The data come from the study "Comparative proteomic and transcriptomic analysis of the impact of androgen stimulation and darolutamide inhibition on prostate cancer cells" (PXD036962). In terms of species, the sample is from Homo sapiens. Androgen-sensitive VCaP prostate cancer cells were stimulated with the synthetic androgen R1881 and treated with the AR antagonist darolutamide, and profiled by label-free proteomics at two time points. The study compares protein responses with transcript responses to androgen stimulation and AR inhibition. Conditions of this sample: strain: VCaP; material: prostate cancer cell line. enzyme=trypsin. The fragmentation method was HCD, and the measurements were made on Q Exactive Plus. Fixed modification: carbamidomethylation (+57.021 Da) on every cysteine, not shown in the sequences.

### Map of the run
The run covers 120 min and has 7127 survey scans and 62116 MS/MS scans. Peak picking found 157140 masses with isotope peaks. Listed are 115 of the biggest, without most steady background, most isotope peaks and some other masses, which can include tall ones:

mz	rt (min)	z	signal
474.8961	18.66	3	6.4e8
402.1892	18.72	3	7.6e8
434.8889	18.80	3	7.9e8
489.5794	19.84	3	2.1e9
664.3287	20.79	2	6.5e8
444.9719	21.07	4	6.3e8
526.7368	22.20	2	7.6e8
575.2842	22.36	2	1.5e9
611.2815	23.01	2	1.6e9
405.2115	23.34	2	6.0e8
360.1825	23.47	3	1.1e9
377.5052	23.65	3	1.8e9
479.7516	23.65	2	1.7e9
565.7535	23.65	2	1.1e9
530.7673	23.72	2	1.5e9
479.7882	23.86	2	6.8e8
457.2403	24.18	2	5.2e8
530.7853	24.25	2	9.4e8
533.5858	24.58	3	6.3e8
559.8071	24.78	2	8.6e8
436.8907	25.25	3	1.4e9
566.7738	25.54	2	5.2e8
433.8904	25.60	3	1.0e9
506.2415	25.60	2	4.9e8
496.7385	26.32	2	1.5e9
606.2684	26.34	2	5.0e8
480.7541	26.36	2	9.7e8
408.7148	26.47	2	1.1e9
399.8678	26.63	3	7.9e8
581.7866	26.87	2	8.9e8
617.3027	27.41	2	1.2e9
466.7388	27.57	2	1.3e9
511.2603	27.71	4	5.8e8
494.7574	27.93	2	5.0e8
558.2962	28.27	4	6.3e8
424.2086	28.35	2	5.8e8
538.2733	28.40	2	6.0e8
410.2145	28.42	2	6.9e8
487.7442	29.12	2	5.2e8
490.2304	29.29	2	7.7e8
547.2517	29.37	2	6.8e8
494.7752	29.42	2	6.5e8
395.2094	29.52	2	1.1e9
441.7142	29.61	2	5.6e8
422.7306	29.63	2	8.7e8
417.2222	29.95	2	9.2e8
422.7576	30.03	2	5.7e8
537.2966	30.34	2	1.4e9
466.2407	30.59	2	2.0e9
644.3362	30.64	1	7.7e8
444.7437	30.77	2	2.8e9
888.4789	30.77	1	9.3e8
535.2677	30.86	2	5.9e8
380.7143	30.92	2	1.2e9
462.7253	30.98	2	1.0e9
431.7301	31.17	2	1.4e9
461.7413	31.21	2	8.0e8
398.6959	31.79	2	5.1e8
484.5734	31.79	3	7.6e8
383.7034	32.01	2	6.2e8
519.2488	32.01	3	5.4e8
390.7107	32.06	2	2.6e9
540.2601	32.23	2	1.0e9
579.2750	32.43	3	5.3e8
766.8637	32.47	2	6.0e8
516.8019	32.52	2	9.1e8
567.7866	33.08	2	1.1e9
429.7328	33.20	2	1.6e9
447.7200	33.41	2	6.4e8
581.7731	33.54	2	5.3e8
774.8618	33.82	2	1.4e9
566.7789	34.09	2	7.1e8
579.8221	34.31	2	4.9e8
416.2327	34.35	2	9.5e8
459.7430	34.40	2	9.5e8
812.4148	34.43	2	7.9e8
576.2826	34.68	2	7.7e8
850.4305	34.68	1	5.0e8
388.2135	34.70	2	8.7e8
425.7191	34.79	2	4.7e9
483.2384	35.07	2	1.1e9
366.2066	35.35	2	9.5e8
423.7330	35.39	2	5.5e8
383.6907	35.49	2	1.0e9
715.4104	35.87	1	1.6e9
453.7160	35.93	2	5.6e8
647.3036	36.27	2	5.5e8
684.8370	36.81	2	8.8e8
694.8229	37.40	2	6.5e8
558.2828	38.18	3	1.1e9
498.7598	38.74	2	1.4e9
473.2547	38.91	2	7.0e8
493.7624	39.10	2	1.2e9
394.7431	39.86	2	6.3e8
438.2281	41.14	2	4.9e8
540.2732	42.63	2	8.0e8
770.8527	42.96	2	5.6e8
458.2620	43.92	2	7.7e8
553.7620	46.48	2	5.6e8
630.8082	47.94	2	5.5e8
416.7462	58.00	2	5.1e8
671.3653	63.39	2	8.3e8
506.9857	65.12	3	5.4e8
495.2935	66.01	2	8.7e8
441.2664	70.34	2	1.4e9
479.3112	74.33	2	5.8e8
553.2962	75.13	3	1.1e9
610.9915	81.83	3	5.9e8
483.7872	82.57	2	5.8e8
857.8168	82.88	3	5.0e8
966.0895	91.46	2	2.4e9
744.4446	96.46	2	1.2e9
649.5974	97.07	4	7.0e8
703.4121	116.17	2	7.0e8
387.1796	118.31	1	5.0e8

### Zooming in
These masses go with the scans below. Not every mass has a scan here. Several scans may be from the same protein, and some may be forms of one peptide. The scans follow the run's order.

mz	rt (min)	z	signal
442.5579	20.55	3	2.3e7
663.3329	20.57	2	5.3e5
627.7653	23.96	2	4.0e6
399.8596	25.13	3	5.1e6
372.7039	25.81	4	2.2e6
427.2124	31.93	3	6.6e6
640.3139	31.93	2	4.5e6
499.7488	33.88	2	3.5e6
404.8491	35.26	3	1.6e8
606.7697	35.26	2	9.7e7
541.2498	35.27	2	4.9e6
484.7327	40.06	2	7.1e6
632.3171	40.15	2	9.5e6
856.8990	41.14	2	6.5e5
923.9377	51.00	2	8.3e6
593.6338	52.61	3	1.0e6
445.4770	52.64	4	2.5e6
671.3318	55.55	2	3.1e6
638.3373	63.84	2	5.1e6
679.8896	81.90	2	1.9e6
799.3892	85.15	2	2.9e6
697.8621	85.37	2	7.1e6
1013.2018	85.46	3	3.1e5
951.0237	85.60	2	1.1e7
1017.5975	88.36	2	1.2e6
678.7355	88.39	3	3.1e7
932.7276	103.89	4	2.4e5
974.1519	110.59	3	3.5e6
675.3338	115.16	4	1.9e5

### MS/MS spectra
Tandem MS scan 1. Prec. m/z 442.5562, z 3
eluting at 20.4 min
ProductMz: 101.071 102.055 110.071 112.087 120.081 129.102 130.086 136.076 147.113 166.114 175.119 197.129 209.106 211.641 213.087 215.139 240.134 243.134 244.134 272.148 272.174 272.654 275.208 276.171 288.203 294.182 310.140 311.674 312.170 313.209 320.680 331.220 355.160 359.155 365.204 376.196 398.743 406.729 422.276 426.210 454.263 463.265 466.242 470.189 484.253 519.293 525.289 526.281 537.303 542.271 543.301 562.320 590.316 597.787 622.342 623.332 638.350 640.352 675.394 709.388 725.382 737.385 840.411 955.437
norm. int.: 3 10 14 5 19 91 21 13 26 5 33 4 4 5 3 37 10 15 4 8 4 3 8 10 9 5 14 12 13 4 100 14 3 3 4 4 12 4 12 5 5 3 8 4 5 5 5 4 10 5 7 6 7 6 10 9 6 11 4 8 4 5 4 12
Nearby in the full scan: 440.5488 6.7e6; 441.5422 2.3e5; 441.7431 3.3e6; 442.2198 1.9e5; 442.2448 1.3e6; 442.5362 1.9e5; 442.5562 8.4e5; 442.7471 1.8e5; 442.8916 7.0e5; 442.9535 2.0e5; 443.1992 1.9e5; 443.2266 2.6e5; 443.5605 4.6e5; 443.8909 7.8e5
Matched peaks: 102.055 immonium E; 120.081 immonium F; 129.102 y1-H2O; 130.086 y1-NH3; 147.113 y1; 211.641 y3(2+); 215.139 a2; 243.134 b2; 275.208 y2; 359.155 int(KDD); 422.276 y3; 519.293 y4-H2O; 537.303 y4; 542.271 y9(2+); 597.787 y10-H2O(2+); 638.350 y5; 725.382 y6; 840.411 y7; 955.437 y8
Best match: LEKDDSTDFKK (confidence 0.99)
Protein: Protein phosphatase 1 regulatory subunit 12A (PPP1R12A, O14974)

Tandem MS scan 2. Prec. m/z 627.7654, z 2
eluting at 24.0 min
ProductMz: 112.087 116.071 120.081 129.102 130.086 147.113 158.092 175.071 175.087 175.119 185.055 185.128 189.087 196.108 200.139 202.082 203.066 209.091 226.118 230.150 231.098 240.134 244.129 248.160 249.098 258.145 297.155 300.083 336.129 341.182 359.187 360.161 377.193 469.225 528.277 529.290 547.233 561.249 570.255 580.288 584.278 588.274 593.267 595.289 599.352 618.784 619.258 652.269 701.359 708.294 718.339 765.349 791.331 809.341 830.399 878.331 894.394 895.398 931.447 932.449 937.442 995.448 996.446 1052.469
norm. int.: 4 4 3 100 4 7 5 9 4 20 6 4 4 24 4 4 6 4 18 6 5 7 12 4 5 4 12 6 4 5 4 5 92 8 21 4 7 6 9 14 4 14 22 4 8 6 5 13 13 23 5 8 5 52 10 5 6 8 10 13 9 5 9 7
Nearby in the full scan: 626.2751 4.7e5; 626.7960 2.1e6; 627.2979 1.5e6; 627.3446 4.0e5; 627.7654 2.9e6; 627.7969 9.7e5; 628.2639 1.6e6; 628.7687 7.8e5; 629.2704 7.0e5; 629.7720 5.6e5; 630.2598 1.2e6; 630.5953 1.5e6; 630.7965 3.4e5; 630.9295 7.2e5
Matched peaks: 112.087 immonium R-NH3; 158.092 y1-NH3; 175.071 a2; 175.119 y1; 185.055 b2-H2O; 203.066 b2; 230.150 int(KT); 244.129 int(DK); 300.083 b3-H2O; 360.161 y2-NH3; 377.193 y2; 469.225 y7(2+); 547.233 b5; 561.249 y9-H2O(2+); 570.255 y9(2+); 593.267 y4; 619.258 precursor-NH3(2+); 708.294 y5; 791.331 y6-H2O; 809.341 y6; 878.331 b8; 937.442 y7; 1052.469 y8
Best match: DSDKTDTDW[+15.9949]R (confidence 0.90)
Protein: Eukaryotic translation initiation factor 4B (EIF4B, P23588)

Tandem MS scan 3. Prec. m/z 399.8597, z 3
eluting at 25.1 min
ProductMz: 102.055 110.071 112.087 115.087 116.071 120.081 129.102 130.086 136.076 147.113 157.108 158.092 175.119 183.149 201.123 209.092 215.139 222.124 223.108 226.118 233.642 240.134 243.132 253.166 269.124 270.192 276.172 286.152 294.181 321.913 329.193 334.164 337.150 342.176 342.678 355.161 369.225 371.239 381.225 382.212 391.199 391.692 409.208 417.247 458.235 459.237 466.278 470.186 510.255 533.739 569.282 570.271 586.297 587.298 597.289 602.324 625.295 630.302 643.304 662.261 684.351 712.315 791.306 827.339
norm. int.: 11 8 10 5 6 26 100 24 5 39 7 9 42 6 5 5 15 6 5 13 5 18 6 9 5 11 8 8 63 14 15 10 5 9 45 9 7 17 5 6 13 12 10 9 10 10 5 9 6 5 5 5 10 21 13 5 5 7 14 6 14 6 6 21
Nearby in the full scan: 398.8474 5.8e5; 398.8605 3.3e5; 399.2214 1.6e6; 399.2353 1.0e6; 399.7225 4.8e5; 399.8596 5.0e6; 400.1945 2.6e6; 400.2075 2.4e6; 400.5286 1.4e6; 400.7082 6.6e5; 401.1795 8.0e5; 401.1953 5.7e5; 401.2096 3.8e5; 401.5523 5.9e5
Compared with scan 1, this peptide measures about 128.09 Da lighter. Shared peaks include scan 1's b2 and y1. Shifted by that mass: scan 1's y3 to 294.181 (y2 here), y4 to 409.208 (y3 here), y5 to 510.255 (y4 here), y6 to 597.289 (y5 here), y7 to 712.315 (y6 here).
Matched peaks: 102.055 immonium E; 120.081 immonium F; 129.102 y1-H2O; 130.086 y1-NH3; 147.113 y1; 215.139 a2; 243.132 b2; 276.172 y2-H2O; 294.181 y2; 391.199 y3-H2O; 409.208 y3; 510.255 y4; 533.739 y9-H2O(2+); 597.289 y5; 712.315 y6; 827.339 y7
Best match: LEKDDSTDFK (confidence 0.99)
Protein: Protein phosphatase 1 regulatory subunit 12A (PPP1R12A, O14974)

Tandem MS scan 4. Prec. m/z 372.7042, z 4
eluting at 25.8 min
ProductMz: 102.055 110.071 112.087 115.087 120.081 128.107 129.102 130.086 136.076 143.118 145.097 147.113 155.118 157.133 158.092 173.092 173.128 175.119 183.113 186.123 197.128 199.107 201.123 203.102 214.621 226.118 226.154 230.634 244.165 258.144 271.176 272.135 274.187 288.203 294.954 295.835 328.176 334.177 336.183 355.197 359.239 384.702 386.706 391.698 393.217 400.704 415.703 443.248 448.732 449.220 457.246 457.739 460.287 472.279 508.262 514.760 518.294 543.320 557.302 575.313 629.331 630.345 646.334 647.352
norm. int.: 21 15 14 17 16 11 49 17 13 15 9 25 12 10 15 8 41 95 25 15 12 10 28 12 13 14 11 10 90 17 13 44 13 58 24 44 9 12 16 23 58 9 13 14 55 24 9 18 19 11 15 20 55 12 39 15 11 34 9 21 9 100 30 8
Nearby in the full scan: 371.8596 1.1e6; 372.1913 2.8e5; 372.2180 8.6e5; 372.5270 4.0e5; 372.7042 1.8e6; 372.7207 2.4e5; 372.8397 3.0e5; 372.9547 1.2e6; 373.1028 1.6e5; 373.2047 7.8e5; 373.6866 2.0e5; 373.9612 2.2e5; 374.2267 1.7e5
Matched peaks: 102.055 immonium E; 112.087 immonium R-NH3; 158.092 y1-NH3; 175.119 y1; 201.123 a2; 271.176 y2-NH3; 288.203 y2; 359.239 y3; 443.248 int(ELSL); 557.302 y5-H2O; 575.313 y5; 630.345 y11(2+)
Best match: VEELSLELSEALR (confidence 0.90)
Protein: Polyamine-modulated factor 1-binding protein 1 (PMFBP1, Q8TBY8)

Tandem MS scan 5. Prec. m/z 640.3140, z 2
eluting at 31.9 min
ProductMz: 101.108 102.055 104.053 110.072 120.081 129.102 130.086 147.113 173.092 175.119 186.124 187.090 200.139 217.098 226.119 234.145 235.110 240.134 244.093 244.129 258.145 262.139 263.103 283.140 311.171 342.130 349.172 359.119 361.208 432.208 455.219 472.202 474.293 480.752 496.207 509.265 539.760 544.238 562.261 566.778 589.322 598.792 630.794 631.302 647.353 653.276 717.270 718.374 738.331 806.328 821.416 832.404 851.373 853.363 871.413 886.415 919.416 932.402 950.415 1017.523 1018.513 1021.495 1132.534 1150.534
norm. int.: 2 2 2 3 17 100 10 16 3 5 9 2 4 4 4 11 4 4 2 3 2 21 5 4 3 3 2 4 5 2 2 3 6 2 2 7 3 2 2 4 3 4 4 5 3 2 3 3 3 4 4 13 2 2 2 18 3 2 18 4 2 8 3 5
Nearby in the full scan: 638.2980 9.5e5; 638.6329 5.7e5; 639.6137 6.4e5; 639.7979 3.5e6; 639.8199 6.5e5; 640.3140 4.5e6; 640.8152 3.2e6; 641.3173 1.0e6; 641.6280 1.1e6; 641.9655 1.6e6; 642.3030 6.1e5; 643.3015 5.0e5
Matched peaks: 101.108 immonium K; 102.055 immonium E; 120.081 immonium F; 129.102 y1-H2O; 130.086 y1-NH3; 147.113 y1; 235.110 a2; 244.129 y2-H2O; 262.139 y2; 263.103 b2; 359.119 int(NED); 361.208 y3; 472.202 int(NEDL); 474.293 y4; 480.752 y8(2+); 509.265 y9(2+); 562.261 b5; 566.778 y10(2+); 589.322 y5; 631.302 precursor-H2O(2+); 806.328 b7; 832.404 y7; 919.416 b8; 1017.523 y9
Best match: FDGKNEDLVDK (confidence 0.99)
Protein: Ubiquitin thioesterase otulin (OTULIN, Q96BN8)
Probably mixed in: KEAESSPFVER (2+), giving 175.119 y1; 258.145 b2; 647.353 y5; 821.416 y7; 1021.495 y9; 1150.534 y10

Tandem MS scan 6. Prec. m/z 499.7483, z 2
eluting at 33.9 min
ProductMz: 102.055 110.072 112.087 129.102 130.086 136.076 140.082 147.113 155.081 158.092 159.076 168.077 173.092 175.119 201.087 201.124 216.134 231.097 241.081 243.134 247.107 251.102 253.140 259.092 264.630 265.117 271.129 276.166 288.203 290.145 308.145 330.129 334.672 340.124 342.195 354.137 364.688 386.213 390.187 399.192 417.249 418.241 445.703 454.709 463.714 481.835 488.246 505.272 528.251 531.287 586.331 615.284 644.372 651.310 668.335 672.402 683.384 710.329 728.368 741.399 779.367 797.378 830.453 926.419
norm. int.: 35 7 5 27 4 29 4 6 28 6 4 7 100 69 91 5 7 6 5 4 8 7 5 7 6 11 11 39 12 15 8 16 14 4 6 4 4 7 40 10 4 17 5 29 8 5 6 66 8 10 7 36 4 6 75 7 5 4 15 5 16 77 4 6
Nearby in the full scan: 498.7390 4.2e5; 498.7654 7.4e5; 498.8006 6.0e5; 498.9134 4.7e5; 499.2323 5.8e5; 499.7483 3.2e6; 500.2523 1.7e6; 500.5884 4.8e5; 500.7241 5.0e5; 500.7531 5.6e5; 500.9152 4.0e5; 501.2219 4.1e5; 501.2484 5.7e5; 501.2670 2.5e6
Matched peaks: 102.055 immonium E; 110.072 immonium H; 112.087 immonium R-NH3; 158.092 y1-NH3; 175.119 y1; 243.134 a2; 264.630 y4(2+); 271.129 b2; 276.166 y2; 308.145 y5(2+); 364.688 y6(2+); 528.251 y4; 615.284 y5; 728.368 y6
Best match: [+27.9949]-EIISHDTR (confidence 0.60)
Protein: NADH-cytochrome b5 reductase 3 (CYB5R3, P00387), if the peptide is right

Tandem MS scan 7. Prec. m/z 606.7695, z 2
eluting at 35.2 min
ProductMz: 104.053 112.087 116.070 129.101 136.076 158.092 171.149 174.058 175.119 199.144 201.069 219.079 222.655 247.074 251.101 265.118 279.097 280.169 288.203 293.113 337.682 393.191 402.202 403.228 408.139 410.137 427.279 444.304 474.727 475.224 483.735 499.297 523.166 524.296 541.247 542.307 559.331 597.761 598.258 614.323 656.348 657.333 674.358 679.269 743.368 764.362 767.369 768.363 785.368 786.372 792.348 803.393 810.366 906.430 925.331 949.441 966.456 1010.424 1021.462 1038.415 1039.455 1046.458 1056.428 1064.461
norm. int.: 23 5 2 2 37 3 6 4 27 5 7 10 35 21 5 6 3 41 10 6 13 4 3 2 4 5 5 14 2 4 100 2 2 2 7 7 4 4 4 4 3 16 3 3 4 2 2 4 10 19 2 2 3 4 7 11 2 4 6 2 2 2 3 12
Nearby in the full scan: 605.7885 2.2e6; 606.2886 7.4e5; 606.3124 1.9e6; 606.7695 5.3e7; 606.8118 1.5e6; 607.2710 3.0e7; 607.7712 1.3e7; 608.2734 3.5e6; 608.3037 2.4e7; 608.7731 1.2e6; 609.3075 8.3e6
Matched peaks: 104.053 immonium M; 112.087 immonium R-NH3; 136.076 immonium Y; 158.092 y1-NH3; 175.119 y1; 219.079 a2; 247.074 b2; 251.101 int(DY-CO); 265.118 int(YE-CO); 279.097 int(DY); 280.169 y4(2+); 288.203 y2; 293.113 int(YE); 337.682 y5(2+); 402.202 y6(2+); 408.139 int(DYE); 410.137 b3; 427.279 y3-NH3; 444.304 y3; 474.727 y7-H2O(2+); 475.224 y7-NH3(2+); 483.735 y7(2+); 523.166 int(DYED); 541.247 y8(2+); 542.307 y4-NH3; 559.331 y4; 597.761 precursor-H2O(2+); 598.258 precursor-NH3(2+); 656.348 y5-H2O; 657.333 y5-NH3; 674.358 y5; 786.372 y6-NH3; 803.393 y6; 925.331 b7; 949.441 y7-NH3; 966.456 y7; 1010.424 a8; 1038.415 b8; 1064.461 y8-NH3
Best match: MDYEDDRLR (confidence 0.99)
Protein: Matrin-3 (MATR3, P43243)

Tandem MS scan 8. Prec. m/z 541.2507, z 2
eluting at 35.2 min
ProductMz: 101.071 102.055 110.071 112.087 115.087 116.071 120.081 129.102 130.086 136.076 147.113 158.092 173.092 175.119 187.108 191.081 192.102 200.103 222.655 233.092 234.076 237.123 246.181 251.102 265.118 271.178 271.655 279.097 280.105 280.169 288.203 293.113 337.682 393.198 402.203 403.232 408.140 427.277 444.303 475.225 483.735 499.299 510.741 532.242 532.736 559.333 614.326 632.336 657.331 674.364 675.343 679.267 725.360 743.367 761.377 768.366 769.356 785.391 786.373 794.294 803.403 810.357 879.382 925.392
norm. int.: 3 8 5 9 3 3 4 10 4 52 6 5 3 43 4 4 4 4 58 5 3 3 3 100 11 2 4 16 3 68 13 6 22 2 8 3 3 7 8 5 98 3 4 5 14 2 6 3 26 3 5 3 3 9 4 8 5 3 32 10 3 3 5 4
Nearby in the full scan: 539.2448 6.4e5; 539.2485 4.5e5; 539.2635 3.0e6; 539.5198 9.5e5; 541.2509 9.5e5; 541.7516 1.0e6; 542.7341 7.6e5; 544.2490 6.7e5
Relative to scan 7, this peptide measures about 131.04 Da lighter. The two peak together, so the shorter may have broken off the longer in the ion source. Recurring here: that scan's y3, y4, y4(2+), y5, y5(2+), y6, y6(2+) and y7(2+). Moved by the same mass: scan 7's b3 to 279.097 (b2 here), b7 to 794.294 (b6 here).
Matched peaks: 102.055 immonium E; 112.087 immonium R-NH3; 136.076 immonium Y; 158.092 y1-NH3; 175.119 y1; 251.102 a2; 265.118 int(YE-CO); 271.178 y2-NH3; 271.655 y4-NH3(2+); 279.097 b2; 280.169 y4(2+); 288.203 y2; 293.113 int(YE); 337.682 y5(2+); 393.198 y6-H2O(2+); 402.203 y6(2+); 408.140 b3; 427.277 y3-NH3; 444.303 y3; 475.225 y7-NH3(2+); 483.735 y7(2+); 532.242 precursor-H2O(2+); 532.736 precursor-NH3(2+); 559.333 y4; 657.331 y5-NH3; 674.364 y5; 785.391 y6-H2O; 786.373 y6-NH3; 794.294 b6; 803.403 y6
Best match: DYEDDRLR (confidence 0.99)
Protein: Matrin-3 (MATR3, P43243)

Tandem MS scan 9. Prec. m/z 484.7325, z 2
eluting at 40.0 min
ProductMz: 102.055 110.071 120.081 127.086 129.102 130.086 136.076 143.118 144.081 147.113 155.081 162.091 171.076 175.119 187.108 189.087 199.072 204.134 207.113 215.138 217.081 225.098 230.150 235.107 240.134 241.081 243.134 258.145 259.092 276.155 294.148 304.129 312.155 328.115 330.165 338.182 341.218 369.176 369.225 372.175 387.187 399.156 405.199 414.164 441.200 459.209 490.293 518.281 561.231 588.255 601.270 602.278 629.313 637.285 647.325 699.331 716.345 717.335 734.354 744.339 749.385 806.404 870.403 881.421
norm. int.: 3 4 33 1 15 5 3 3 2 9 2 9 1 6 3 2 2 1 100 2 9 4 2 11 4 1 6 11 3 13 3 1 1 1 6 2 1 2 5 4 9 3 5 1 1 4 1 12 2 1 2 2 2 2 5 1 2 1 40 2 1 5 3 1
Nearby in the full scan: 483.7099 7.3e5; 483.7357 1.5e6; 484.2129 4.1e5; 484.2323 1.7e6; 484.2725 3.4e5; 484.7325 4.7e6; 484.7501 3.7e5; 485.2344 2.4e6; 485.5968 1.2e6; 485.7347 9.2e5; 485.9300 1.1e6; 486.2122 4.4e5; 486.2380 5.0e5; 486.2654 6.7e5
Matched peaks: 102.055 immonium E; 120.081 immonium F; 129.102 y1-H2O; 130.086 y1-NH3; 147.113 y1; 189.087 int(SE-CO); 199.072 int(SE-H2O); 207.113 a2; 215.138 int(EL-CO); 217.081 int(SE); 235.107 b2; 241.081 int(EE-H2O); 243.134 int(EL); 258.145 y2-H2O; 259.092 int(EE); 276.155 y2; 294.148 a3; 304.129 b3-H2O; 312.155 int(SEL-H2O); 330.165 int(SEL); 372.175 int(ELE); 387.187 y3-H2O; 405.199 y3; 459.209 int(SELE); 518.281 y4; 629.313 y5-H2O; 647.325 y5; 716.345 y6-H2O; 717.335 y6-NH3; 734.354 y6; 881.421 y7
Best match: SFSELEEK (confidence 0.99)
Protein: Serine/threonine-protein kinase ULK3 (ULK3, Q6PHR2)

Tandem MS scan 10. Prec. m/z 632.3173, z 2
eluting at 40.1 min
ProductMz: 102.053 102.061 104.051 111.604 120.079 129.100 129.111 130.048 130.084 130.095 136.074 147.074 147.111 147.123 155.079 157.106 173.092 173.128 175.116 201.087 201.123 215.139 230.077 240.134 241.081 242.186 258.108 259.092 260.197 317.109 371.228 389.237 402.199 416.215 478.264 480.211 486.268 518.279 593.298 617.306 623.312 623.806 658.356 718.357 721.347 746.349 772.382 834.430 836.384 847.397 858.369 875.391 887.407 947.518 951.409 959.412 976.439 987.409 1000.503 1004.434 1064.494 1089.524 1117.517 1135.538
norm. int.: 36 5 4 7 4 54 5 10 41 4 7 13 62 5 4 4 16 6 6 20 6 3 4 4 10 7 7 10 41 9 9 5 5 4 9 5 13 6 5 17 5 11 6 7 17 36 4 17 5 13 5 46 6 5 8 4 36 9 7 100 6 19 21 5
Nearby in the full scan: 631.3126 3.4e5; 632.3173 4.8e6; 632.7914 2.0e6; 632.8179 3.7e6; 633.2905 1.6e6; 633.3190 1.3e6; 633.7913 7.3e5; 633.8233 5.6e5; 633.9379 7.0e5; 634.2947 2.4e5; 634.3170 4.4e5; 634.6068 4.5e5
Matched peaks: 102.053 immonium E; 104.051 immonium M; 130.084 y1-NH3; 147.111 y1; 173.128 int(IS-CO); 201.123 int(IS); 241.081 int(EE-H2O); 242.186 y2-H2O; 259.092 int(EE); 260.197 y2; 371.228 y3-H2O; 389.237 y3; 486.268 b4; 518.279 y4; 617.306 b5; 623.312 precursor-H2O(2+); 623.806 precursor-NH3(2+); 718.357 a6; 746.349 b6; 847.397 a7; 858.369 b7-NH3; 875.391 b7; 976.439 a8; 987.409 b8-NH3; 1004.434 b8; 1089.524 a9; 1117.517 b9
Best match: RISEMEEELK (confidence 0.99)
Protein: Protein phosphatase 1 regulatory subunit 12A (PPP1R12A, O14974)

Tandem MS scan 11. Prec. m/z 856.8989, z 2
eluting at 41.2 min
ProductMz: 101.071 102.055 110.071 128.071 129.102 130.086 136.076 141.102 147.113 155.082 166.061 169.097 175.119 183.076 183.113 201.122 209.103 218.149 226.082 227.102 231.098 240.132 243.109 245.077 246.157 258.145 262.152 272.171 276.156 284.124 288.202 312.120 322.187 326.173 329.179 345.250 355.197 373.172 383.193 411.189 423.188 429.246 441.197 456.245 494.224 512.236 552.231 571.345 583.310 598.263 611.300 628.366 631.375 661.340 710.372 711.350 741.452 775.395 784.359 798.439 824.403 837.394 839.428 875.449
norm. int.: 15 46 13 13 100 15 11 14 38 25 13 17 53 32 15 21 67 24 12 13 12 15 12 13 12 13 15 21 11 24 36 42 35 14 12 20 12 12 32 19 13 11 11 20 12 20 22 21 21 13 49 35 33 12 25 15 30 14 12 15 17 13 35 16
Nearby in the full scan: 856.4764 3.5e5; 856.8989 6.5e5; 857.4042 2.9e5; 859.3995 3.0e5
Matched peaks: -
Best match: not identified

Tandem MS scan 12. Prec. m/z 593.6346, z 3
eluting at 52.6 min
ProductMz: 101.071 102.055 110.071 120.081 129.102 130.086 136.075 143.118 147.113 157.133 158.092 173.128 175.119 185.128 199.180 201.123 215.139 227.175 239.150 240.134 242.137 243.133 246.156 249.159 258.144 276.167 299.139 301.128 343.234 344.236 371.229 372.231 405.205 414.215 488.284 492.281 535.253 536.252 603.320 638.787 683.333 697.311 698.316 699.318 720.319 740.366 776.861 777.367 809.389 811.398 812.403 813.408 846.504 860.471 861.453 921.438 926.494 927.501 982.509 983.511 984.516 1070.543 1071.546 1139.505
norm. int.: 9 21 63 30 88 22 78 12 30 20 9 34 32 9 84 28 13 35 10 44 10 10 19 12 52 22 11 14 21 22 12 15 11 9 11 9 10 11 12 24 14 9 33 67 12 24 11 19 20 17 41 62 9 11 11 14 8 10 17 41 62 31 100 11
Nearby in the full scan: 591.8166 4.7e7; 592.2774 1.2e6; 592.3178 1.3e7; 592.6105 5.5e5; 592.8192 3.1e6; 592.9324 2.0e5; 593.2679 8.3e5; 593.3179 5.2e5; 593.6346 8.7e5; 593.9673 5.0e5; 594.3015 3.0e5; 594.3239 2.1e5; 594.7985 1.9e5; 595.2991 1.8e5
Matched peaks: 101.071 immonium Q; 110.071 immonium H; 120.081 immonium F; 129.102 y1-H2O; 130.086 y1-NH3; 136.075 immonium Y; 147.113 y1; 199.180 a2; 227.175 b2; 258.144 y2-NH3; 414.215 int(LYH); 638.787 y10(2+); 683.333 y6; 720.319 y11(2+); 776.861 y12(2+); 777.367 y12(2+) M+1; 921.438 y8; 1139.505 y9
Best match: LILYHW[+31.9898]THSFSSQK (confidence 0.90)
Protein: Ganglioside-induced differentiation-associated protein 1 (GDAP1, Q8TB36)

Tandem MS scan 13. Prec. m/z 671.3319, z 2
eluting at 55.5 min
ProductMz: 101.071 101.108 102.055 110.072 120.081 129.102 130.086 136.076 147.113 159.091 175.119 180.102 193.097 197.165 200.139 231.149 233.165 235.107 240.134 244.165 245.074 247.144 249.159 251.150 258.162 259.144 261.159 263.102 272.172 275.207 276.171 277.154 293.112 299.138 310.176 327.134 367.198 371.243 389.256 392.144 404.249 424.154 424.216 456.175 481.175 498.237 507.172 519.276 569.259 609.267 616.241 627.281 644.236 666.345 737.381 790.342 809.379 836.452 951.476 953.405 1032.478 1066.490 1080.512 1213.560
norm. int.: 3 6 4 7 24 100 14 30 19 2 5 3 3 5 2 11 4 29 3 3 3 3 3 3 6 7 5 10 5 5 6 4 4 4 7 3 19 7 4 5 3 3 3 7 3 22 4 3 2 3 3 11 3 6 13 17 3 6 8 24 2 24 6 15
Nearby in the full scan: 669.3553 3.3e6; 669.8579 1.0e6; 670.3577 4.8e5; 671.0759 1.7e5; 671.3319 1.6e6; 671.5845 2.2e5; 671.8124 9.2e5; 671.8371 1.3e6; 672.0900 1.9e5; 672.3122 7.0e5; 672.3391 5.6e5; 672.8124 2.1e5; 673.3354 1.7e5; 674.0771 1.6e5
Matched peaks: 101.108 a1; 102.055 immonium E; 120.081 immonium F; 129.102 y1-H2O; 130.086 y1-NH3; 136.076 immonium Y; 147.113 y1; 233.165 int(FL-CO); 249.159 int(LY-CO); 258.162 b2-H2O; 259.144 b2-NH3; 261.159 int(FL); 276.171 b2; 277.154 int(LY); 293.112 int(YE); 299.138 int(YY-CO); 310.176 y2; 327.134 int(YY); 367.198 y3; 371.243 b3-H2O; 389.256 b3; 424.154 int(YEM); 456.175 int(YYE); 481.175 int(YEMG); 498.237 y4; 569.259 int(LYYE); 609.267 y5-H2O; 627.281 y5; 790.342 y6; 953.405 y7; 1032.478 b8; 1066.490 y8; 1213.560 y9
Best match: KFLYYEMGYK (confidence 0.99)
Protein: Glycerol-3-phosphate dehydrogenase, mitochondrial (GPD2, P43304)

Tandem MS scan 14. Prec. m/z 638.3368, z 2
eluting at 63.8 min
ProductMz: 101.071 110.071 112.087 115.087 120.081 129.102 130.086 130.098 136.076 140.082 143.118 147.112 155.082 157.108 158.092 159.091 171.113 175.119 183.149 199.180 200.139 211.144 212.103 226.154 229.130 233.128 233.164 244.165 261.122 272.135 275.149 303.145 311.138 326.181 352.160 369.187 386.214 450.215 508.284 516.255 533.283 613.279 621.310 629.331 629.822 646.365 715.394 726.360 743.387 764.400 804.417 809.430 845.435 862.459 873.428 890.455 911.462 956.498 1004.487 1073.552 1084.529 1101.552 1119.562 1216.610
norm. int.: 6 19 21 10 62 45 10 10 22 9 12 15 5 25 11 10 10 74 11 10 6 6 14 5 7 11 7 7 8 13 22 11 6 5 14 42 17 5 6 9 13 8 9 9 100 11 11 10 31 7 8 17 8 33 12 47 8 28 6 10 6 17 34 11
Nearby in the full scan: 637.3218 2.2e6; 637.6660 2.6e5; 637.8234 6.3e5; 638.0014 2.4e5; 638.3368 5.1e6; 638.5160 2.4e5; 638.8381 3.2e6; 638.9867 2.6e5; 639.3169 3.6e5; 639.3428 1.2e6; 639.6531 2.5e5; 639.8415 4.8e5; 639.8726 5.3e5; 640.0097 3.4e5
Matched peaks: 112.087 immonium R-NH3; 120.081 immonium F; 136.076 immonium Y; 157.108 y1-H2O; 158.092 y1-NH3; 175.119 y1; 212.103 int(PN); 272.135 y2-NH3; 303.145 b2-NH3; 311.138 int(YF); 369.187 y3-NH3; 386.214 y3; 450.215 b3-NH3; 516.255 y4-NH3; 533.283 y4; 613.279 b4-NH3; 629.331 precursor-H2O(2+); 629.822 precursor-NH3(2+); 646.365 y5; 715.394 a5; 726.360 b5-NH3; 743.387 b5; 809.430 y6; 862.459 a6; 873.428 b6-NH3; 890.455 b6; 956.498 y7; 1073.552 a8; 1084.529 b8-NH3; 1101.552 b8; 1119.562 y8
Best match: RYFYLFPNR (confidence 0.99)
Protein: Beta-adrenergic receptor kinase 1 (GRK2, P25098) (or a close relative)

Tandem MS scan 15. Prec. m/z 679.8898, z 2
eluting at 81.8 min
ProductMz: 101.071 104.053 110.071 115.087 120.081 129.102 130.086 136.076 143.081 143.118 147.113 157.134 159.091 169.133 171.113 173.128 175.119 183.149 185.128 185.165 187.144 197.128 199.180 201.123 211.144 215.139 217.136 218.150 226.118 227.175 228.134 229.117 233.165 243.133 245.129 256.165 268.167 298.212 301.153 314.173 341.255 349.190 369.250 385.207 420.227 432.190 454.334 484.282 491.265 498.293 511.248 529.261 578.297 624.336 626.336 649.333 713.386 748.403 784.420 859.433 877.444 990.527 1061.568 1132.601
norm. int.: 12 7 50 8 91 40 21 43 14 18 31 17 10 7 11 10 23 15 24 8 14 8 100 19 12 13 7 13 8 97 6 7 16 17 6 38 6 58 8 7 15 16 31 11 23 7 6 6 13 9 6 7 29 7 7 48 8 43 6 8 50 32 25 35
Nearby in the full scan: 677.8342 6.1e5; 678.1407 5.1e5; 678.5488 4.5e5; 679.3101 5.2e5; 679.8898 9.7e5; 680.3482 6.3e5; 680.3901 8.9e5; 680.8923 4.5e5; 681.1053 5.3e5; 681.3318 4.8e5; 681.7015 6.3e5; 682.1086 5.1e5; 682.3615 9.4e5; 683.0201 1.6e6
Matched peaks: 104.053 immonium M; 115.087 int(AA-CO); 129.102 y1-H2O; 130.086 y1-NH3; 143.081 int(AA); 143.118 int(VA-CO); 147.113 y1; 157.134 int(LA-CO); 171.113 int(VA); 185.128 int(LA); 199.180 a2; 201.123 y2-NH3; 215.139 int(LE-CO); 218.150 y2; 227.175 b2; 229.117 int(EV); 243.133 int(LE); 256.165 int(LAA); 298.212 b3; 301.153 int(ASAA); 314.173 int(ALE); 341.255 a4; 349.190 y3; 369.250 b4; 385.207 int(AALE); 420.227 y4; 491.265 y5; 578.297 y6; 649.333 y7; 748.403 y8; 859.433 y9-H2O; 877.444 y9; 990.527 y10; 1061.568 y11; 1132.601 y12
Best match: LLAALEVASAAMAK (confidence 0.99)
Protein: Serine/threonine-protein kinase ULK3 (ULK3, Q6PHR2)

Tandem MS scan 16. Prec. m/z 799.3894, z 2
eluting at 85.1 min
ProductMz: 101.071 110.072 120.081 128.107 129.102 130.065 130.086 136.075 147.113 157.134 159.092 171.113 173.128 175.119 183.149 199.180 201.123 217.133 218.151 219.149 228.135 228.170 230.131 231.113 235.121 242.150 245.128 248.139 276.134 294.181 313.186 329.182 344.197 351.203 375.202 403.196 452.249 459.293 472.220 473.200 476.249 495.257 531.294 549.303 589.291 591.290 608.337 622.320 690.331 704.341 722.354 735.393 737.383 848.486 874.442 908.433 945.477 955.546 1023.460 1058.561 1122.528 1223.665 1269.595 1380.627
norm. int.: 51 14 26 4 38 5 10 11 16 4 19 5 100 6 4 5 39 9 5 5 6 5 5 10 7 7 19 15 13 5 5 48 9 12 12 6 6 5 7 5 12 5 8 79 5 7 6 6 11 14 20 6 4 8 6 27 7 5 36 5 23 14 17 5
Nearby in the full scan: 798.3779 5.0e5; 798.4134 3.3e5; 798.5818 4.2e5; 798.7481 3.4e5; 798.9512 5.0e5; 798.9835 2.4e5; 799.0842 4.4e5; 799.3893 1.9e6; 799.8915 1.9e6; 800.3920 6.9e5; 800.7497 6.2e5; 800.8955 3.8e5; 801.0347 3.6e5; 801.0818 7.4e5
Matched peaks: 129.102 y1-H2O; 130.086 y1-NH3; 136.075 immonium Y; 147.113 y1; 228.170 b2; 403.196 y7(2+); 591.290 y5; 704.341 b6-H2O; 722.354 b6; 908.433 b8
Best match: KVAQ[+0.9840]YMADVLEDSK (confidence 0.35)
Protein: V-type proton ATPase subunit C 1 (ATP6V1C1, P21283), if the peptide is right

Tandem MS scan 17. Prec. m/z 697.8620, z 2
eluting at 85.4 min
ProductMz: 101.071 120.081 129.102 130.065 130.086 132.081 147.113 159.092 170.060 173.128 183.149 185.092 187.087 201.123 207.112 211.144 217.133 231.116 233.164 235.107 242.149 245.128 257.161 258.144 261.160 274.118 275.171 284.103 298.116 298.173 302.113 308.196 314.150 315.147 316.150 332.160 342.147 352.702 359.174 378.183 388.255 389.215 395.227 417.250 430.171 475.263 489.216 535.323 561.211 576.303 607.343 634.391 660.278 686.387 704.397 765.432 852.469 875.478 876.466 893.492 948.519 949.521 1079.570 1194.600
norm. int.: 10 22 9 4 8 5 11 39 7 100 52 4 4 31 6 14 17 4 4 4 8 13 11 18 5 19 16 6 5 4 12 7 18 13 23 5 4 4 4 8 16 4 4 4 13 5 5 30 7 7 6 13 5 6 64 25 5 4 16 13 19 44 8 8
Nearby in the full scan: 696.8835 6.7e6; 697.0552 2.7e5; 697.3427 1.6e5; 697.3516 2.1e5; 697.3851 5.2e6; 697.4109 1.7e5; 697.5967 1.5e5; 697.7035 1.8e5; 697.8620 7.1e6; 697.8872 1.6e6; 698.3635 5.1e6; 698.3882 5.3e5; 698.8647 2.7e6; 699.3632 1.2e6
Matched peaks: 101.071 immonium Q; 120.081 immonium F; 129.102 y1-H2O; 130.086 y1-NH3; 147.113 y1; 159.092 immonium W; 173.128 a2; 201.123 b2; 231.116 int(MV); 233.164 int(FL-CO); 242.149 int(LQ); 257.161 y2-H2O; 258.144 y2-NH3; 261.160 int(FL); 274.118 int(DW-CO); 275.171 y2; 302.113 int(DW); 315.147 int(WQ); 316.150 b3; 359.174 int(QMV); 378.183 int(MVF); 388.255 y3; 389.215 int(FLQ); 430.171 int(DWQ); 535.323 y4; 561.211 int(DWQM); 634.391 y5; 765.432 y6; 876.466 y7-NH3; 893.492 y7; 1079.570 y8; 1194.600 y9
Best match: SLDWQMVFLQK (confidence 0.99)
Protein: Beta-adrenergic receptor kinase 1 (GRK2, P25098)
Probably mixed in: FSPIPFPPLSYK (2+), giving 235.107 b2; 332.160 b3; 607.343 y5; 704.397 y6; 948.519 y8

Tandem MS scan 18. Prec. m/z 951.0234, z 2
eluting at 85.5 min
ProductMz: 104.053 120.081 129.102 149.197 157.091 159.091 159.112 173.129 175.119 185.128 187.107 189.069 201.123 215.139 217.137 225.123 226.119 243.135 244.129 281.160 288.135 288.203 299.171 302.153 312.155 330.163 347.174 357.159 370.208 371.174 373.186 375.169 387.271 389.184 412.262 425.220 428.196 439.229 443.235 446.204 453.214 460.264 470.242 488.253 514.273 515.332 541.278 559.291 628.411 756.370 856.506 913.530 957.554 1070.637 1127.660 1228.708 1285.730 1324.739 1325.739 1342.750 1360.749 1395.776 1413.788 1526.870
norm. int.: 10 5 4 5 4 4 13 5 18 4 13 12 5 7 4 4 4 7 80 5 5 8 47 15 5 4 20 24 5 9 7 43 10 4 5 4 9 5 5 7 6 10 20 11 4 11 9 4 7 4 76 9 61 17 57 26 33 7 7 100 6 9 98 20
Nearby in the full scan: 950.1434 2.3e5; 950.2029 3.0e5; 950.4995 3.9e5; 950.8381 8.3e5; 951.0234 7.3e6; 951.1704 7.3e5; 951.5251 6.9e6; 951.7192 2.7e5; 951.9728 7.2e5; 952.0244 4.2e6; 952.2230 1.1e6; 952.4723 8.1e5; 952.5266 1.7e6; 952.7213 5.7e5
Matched peaks: 104.053 immonium M; 159.112 a2; 175.119 y1; 185.128 int(IA); 187.107 b2; 189.069 int(GM); 215.139 int(IT); 226.119 b3-H2O; 244.129 b3; 288.135 int(VGM); 288.203 y2; 299.171 int(IAGG); 302.153 int(GMI); 347.174 a4; 357.159 b4-H2O; 375.169 b4; 387.271 y3; 443.235 int(ITPM); 470.242 b5-H2O; 488.253 b5; 515.332 y4; 541.278 b6-H2O; 559.291 b6; 628.411 y5; 756.370 b9-H2O; 856.506 y7; 957.554 y8; 1070.637 y9; 1127.660 y10; 1228.708 y11; 1285.730 y12; 1324.739 y13-H2O; 1325.739 y13-H2O M+1; 1342.750 y13; 1395.776 y14-H2O; 1413.788 y14; 1526.870 y15
Best match: SVGMIAGGTGITPMLQVIR (confidence 0.99)
Protein: NADH-cytochrome b5 reductase 3 (CYB5R3, P00387)

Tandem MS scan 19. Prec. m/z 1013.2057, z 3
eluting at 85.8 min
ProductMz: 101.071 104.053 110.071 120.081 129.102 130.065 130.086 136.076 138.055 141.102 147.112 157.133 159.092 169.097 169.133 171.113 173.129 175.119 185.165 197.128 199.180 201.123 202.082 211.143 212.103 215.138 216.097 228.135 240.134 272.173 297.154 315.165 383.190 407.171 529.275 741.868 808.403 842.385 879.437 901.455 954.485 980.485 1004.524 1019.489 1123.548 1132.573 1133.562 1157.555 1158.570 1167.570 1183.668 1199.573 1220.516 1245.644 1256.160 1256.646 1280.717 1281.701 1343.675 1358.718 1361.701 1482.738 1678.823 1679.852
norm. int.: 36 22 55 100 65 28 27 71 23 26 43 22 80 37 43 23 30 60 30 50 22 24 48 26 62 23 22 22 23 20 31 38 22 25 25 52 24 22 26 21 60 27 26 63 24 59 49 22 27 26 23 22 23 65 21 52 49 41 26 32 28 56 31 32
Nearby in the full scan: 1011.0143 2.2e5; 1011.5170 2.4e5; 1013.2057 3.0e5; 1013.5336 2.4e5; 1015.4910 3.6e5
Matched peaks: -
Best match: unassigned

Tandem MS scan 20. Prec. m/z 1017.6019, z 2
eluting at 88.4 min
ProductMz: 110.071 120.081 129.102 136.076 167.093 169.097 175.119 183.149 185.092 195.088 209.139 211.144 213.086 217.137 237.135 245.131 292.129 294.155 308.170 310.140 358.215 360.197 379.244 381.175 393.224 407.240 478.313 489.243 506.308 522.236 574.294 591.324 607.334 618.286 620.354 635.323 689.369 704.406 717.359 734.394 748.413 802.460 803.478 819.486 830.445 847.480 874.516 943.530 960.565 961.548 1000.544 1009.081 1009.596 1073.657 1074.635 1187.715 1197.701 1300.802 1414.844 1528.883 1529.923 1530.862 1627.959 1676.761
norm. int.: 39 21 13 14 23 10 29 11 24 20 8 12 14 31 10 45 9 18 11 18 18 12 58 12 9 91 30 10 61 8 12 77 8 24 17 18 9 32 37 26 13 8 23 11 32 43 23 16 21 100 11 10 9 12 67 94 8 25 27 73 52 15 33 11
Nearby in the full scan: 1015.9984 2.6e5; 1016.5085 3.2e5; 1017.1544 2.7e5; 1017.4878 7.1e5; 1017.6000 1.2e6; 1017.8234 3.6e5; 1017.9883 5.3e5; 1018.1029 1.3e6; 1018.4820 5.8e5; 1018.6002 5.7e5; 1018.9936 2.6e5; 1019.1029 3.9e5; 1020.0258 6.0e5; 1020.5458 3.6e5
Matched peaks: 110.071 immonium H; 120.081 immonium F; 167.093 int(GH-CO); 175.119 y1; 183.149 int(LP-CO); 195.088 int(GH); 209.139 int(HV-CO); 211.144 int(LP); 237.135 int(HV); 294.155 int(GHV); 308.170 int(LGH); 379.244 a4; 393.224 y3; 407.240 b4; 478.313 a5; 506.308 b5; 574.294 y5-NH3; 591.324 y5; 620.354 b6; 704.406 y6; 734.394 b7; 803.478 y7; 819.486 a8; 830.445 b8-NH3; 847.480 b8; 874.516 y8; 943.530 b9-NH3; 960.565 b9; 961.548 y9; 1009.081 precursor-NH3(2+); 1073.657 b10; 1074.635 y10; 1187.715 y11; 1300.802 y12; 1414.844 y13; 1528.883 y14; 1627.959 y15
Best match: VLGHVNNILISAVLPTAFR (confidence 0.99)
Protein: Ganglioside-induced differentiation-associated protein 1 (GDAP1, Q8TB36)

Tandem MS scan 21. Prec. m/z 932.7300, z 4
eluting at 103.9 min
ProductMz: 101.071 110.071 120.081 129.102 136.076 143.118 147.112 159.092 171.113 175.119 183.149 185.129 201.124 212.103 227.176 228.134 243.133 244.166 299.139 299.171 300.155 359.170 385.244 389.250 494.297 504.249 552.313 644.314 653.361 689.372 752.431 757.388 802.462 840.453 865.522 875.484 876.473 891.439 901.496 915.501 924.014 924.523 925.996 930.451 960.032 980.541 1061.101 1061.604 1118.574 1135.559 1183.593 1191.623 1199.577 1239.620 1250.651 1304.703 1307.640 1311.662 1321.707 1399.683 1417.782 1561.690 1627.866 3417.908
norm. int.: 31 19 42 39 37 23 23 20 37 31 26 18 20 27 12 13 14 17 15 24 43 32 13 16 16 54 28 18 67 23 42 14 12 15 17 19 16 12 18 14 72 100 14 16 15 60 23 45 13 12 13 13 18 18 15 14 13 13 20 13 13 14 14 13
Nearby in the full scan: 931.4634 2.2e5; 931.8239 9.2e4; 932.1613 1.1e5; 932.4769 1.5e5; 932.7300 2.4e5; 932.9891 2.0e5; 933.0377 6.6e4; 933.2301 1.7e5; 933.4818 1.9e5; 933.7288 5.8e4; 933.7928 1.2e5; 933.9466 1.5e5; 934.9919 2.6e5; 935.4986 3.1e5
Matched peaks: 101.071 immonium Q; 136.076 immonium Y; 143.118 a2; 171.113 b2; 175.119 y1; 299.171 b3; 389.250 y3; 552.313 y4; 653.361 y5; 752.431 y6; 865.522 y7; 980.541 y8; 1061.604 y9-H2O; 1321.707 y12
Best match: VAQYM[+15.9949]ADVLEDSKDKVQENLLANGVDLVTYITR with an M+1 precursor (confidence 0.65) / VAQYM[+15.9949]ADVLEDSKDKVQEN[+0.9840]LLANGVDLVTYITR (confidence 0.15) / VAQ[+0.9840]YM[+15.9949]ADVLEDSKDKVQENLLANGVDLVTYITR (confidence 0.05)
Protein: V-type proton ATPase subunit C 1 (ATP6V1C1, P21283)

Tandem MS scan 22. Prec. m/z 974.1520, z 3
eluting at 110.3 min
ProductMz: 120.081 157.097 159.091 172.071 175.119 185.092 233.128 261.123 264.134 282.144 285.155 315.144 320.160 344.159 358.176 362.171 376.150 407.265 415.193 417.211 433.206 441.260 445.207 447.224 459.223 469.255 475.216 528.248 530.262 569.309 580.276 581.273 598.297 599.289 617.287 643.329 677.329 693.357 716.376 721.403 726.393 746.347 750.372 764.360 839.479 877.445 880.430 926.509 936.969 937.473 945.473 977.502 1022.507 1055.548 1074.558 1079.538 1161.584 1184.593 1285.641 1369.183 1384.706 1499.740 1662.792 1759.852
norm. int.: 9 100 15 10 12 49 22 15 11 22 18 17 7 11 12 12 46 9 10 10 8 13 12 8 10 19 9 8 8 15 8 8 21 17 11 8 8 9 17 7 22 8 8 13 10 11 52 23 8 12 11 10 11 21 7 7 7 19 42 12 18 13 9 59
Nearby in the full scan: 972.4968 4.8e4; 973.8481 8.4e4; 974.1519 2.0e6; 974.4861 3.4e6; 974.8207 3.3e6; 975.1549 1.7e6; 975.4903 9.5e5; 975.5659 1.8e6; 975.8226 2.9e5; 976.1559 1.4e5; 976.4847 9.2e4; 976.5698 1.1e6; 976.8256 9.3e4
Matched peaks: 120.081 immonium F; 157.097 a2; 172.071 int(GN); 175.119 y1; 185.092 b2; 233.128 int(PY-CO); 261.123 int(PY); 264.134 b3-H2O; 282.144 b3; 285.155 int(LGN); 320.160 int(TAF); 344.159 int(PYT-H2O); 358.176 int(PPY); 362.171 int(PYT); 376.150 int(PYD); 417.211 a4; 433.206 int(PYTA); 445.207 b4; 459.223 int(PPYT); 469.255 y3; 475.216 int(PYDV); 528.248 b5-H2O; 530.262 int(PPYTA); 580.276 int(PYTAF); 581.273 y4-NH3; 598.297 y4; 617.287 b6; 643.329 y10(2+); 677.329 int(PPYTAF); 693.357 int(PYTAFL); 726.393 y5; 746.347 b7-H2O; 750.372 y12(2+); 764.360 b7; 839.479 y6; 877.445 b8; 880.430 y14(2+); 926.509 y7; 936.969 y15(2+); 937.473 y15(2+) M+1; 1022.507 y17(2+); 1055.548 y8; 1161.584 b11; 1184.593 y9; 1285.641 y10; 1384.706 y11; 1499.740 y12; 1662.792 y13; 1759.852 y14
Best match: SPPYTAFLGNLPYDVTEESIKEFFR (confidence 0.99)
Protein: Eukaryotic translation initiation factor 4B (EIF4B, P23588)

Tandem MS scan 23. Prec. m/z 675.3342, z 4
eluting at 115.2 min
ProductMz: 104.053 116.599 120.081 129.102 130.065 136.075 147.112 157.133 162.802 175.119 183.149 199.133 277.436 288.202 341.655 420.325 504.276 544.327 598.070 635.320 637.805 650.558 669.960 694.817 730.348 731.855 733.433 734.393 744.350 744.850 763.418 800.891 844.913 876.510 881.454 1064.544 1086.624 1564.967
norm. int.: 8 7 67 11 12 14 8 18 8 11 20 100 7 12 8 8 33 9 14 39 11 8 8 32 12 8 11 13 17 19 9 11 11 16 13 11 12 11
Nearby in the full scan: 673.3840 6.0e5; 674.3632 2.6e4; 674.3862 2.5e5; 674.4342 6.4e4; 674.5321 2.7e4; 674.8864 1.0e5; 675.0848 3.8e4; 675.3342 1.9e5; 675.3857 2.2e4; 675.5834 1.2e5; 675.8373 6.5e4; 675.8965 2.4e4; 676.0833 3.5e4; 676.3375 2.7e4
Matched peaks: 104.053 immonium M; 120.081 immonium F; 175.119 y1; 288.202 y2; 504.276 y4; 635.320 y5; 637.805 b11(2+); 694.817 b12(2+); 734.393 y6; 744.350 b13(2+); 744.850 b13(2+) M+1; 800.891 b14(2+); 881.454 y7
Best match: DSGDLVHHWVQNVLSEFVMSEIR with an M+1 precursor (confidence 0.90)
Protein: Zinc finger protein 618 (ZNF618, Q5T7W0)

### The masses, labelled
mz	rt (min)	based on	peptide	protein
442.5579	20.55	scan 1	LEKDDSTDFKK	PPP1R12A
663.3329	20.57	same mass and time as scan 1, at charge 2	LEKDDSTDFKK	PPP1R12A
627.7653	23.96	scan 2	DSDKTDTDW[+15.9949]R	EIF4B
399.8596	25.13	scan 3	LEKDDSTDFK	PPP1R12A
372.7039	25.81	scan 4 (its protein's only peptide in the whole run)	VEELSLELSEALR	PMFBP1 (rests on one peptide)
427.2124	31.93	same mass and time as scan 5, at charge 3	FDGKNEDLVDK	OTULIN
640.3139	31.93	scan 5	FDGKNEDLVDK	OTULIN
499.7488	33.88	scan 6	[+27.9949]-EIISHDTR (uncertain)	CYB5R3, if the peptide is right
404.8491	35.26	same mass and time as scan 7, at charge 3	MDYEDDRLR	MATR3
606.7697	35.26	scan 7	MDYEDDRLR	MATR3
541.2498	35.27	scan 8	DYEDDRLR	MATR3
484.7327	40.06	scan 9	SFSELEEK	ULK3
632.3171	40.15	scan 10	RISEMEEELK	PPP1R12A
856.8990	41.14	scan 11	unlabelled	-
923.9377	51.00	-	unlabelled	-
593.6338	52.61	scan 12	LILYHW[+31.9898]THSFSSQK	GDAP1
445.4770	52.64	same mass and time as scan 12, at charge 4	LILYHW[+31.9898]THSFSSQK	GDAP1
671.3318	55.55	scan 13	KFLYYEMGYK	GPD2
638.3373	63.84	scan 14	RYFYLFPNR	GRK2 (or a close relative)
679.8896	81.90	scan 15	LLAALEVASAAMAK	ULK3
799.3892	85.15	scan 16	KVAQ[+0.9840]YMADVLEDSK (only a guess)	ATP6V1C1, if the peptide is right
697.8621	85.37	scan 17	SLDWQMVFLQK	GRK2
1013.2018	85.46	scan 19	unlabelled	-
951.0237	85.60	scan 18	SVGMIAGGTGITPMLQVIR	CYB5R3
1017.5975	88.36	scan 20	VLGHVNNILISAVLPTAFR	GDAP1
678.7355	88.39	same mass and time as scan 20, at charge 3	VLGHVNNILISAVLPTAFR	GDAP1
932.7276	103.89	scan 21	VAQYM[+15.9949]ADVLEDSKDKVQENLLANGVDLVTYITR with an M+1 precursor (uncertain)	ATP6V1C1
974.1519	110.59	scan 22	SPPYTAFLGNLPYDVTEESIKEFFR	EIF4B
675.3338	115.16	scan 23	DSGDLVHHWVQNVLSEFVMSEIR with an M+1 precursor	ZNF618

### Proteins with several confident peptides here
- Scans 1, 3 and 10: 3 peptides of Protein phosphatase 1 regulatory subunit 12A (PPP1R12A, O14974). These scans cover residues 924-934 and 993-1002 of its 1030 residues.
- Scans 2 and 22: 2 peptides of Eukaryotic translation initiation factor 4B (EIF4B, P23588). These scans cover residues 93-117 and 191-200 of its 611 residues.
- Scans 7 and 8: 2 peptides of Matrin-3 (MATR3, P43243). These scans cover residues 217-225 of its 847 residues.
- Scans 9 and 15: 2 peptides of Serine/threonine-protein kinase ULK3 (ULK3, Q6PHR2). These scans cover residues 217-224 and 376-389 of its 472 residues.
- Scans 12 and 20: 2 peptides of Ganglioside-induced differentiation-associated protein 1 (GDAP1, Q8TB36). These scans cover residues 26-39 and 292-310 of its 358 residues.
- Scans 14 and 17: 2 peptides of Beta-adrenergic receptor kinase 1 (GRK2, P25098). These scans cover residues 455-465 and 579-587 of its 689 residues. 1 of the peptides could also come from a close relative.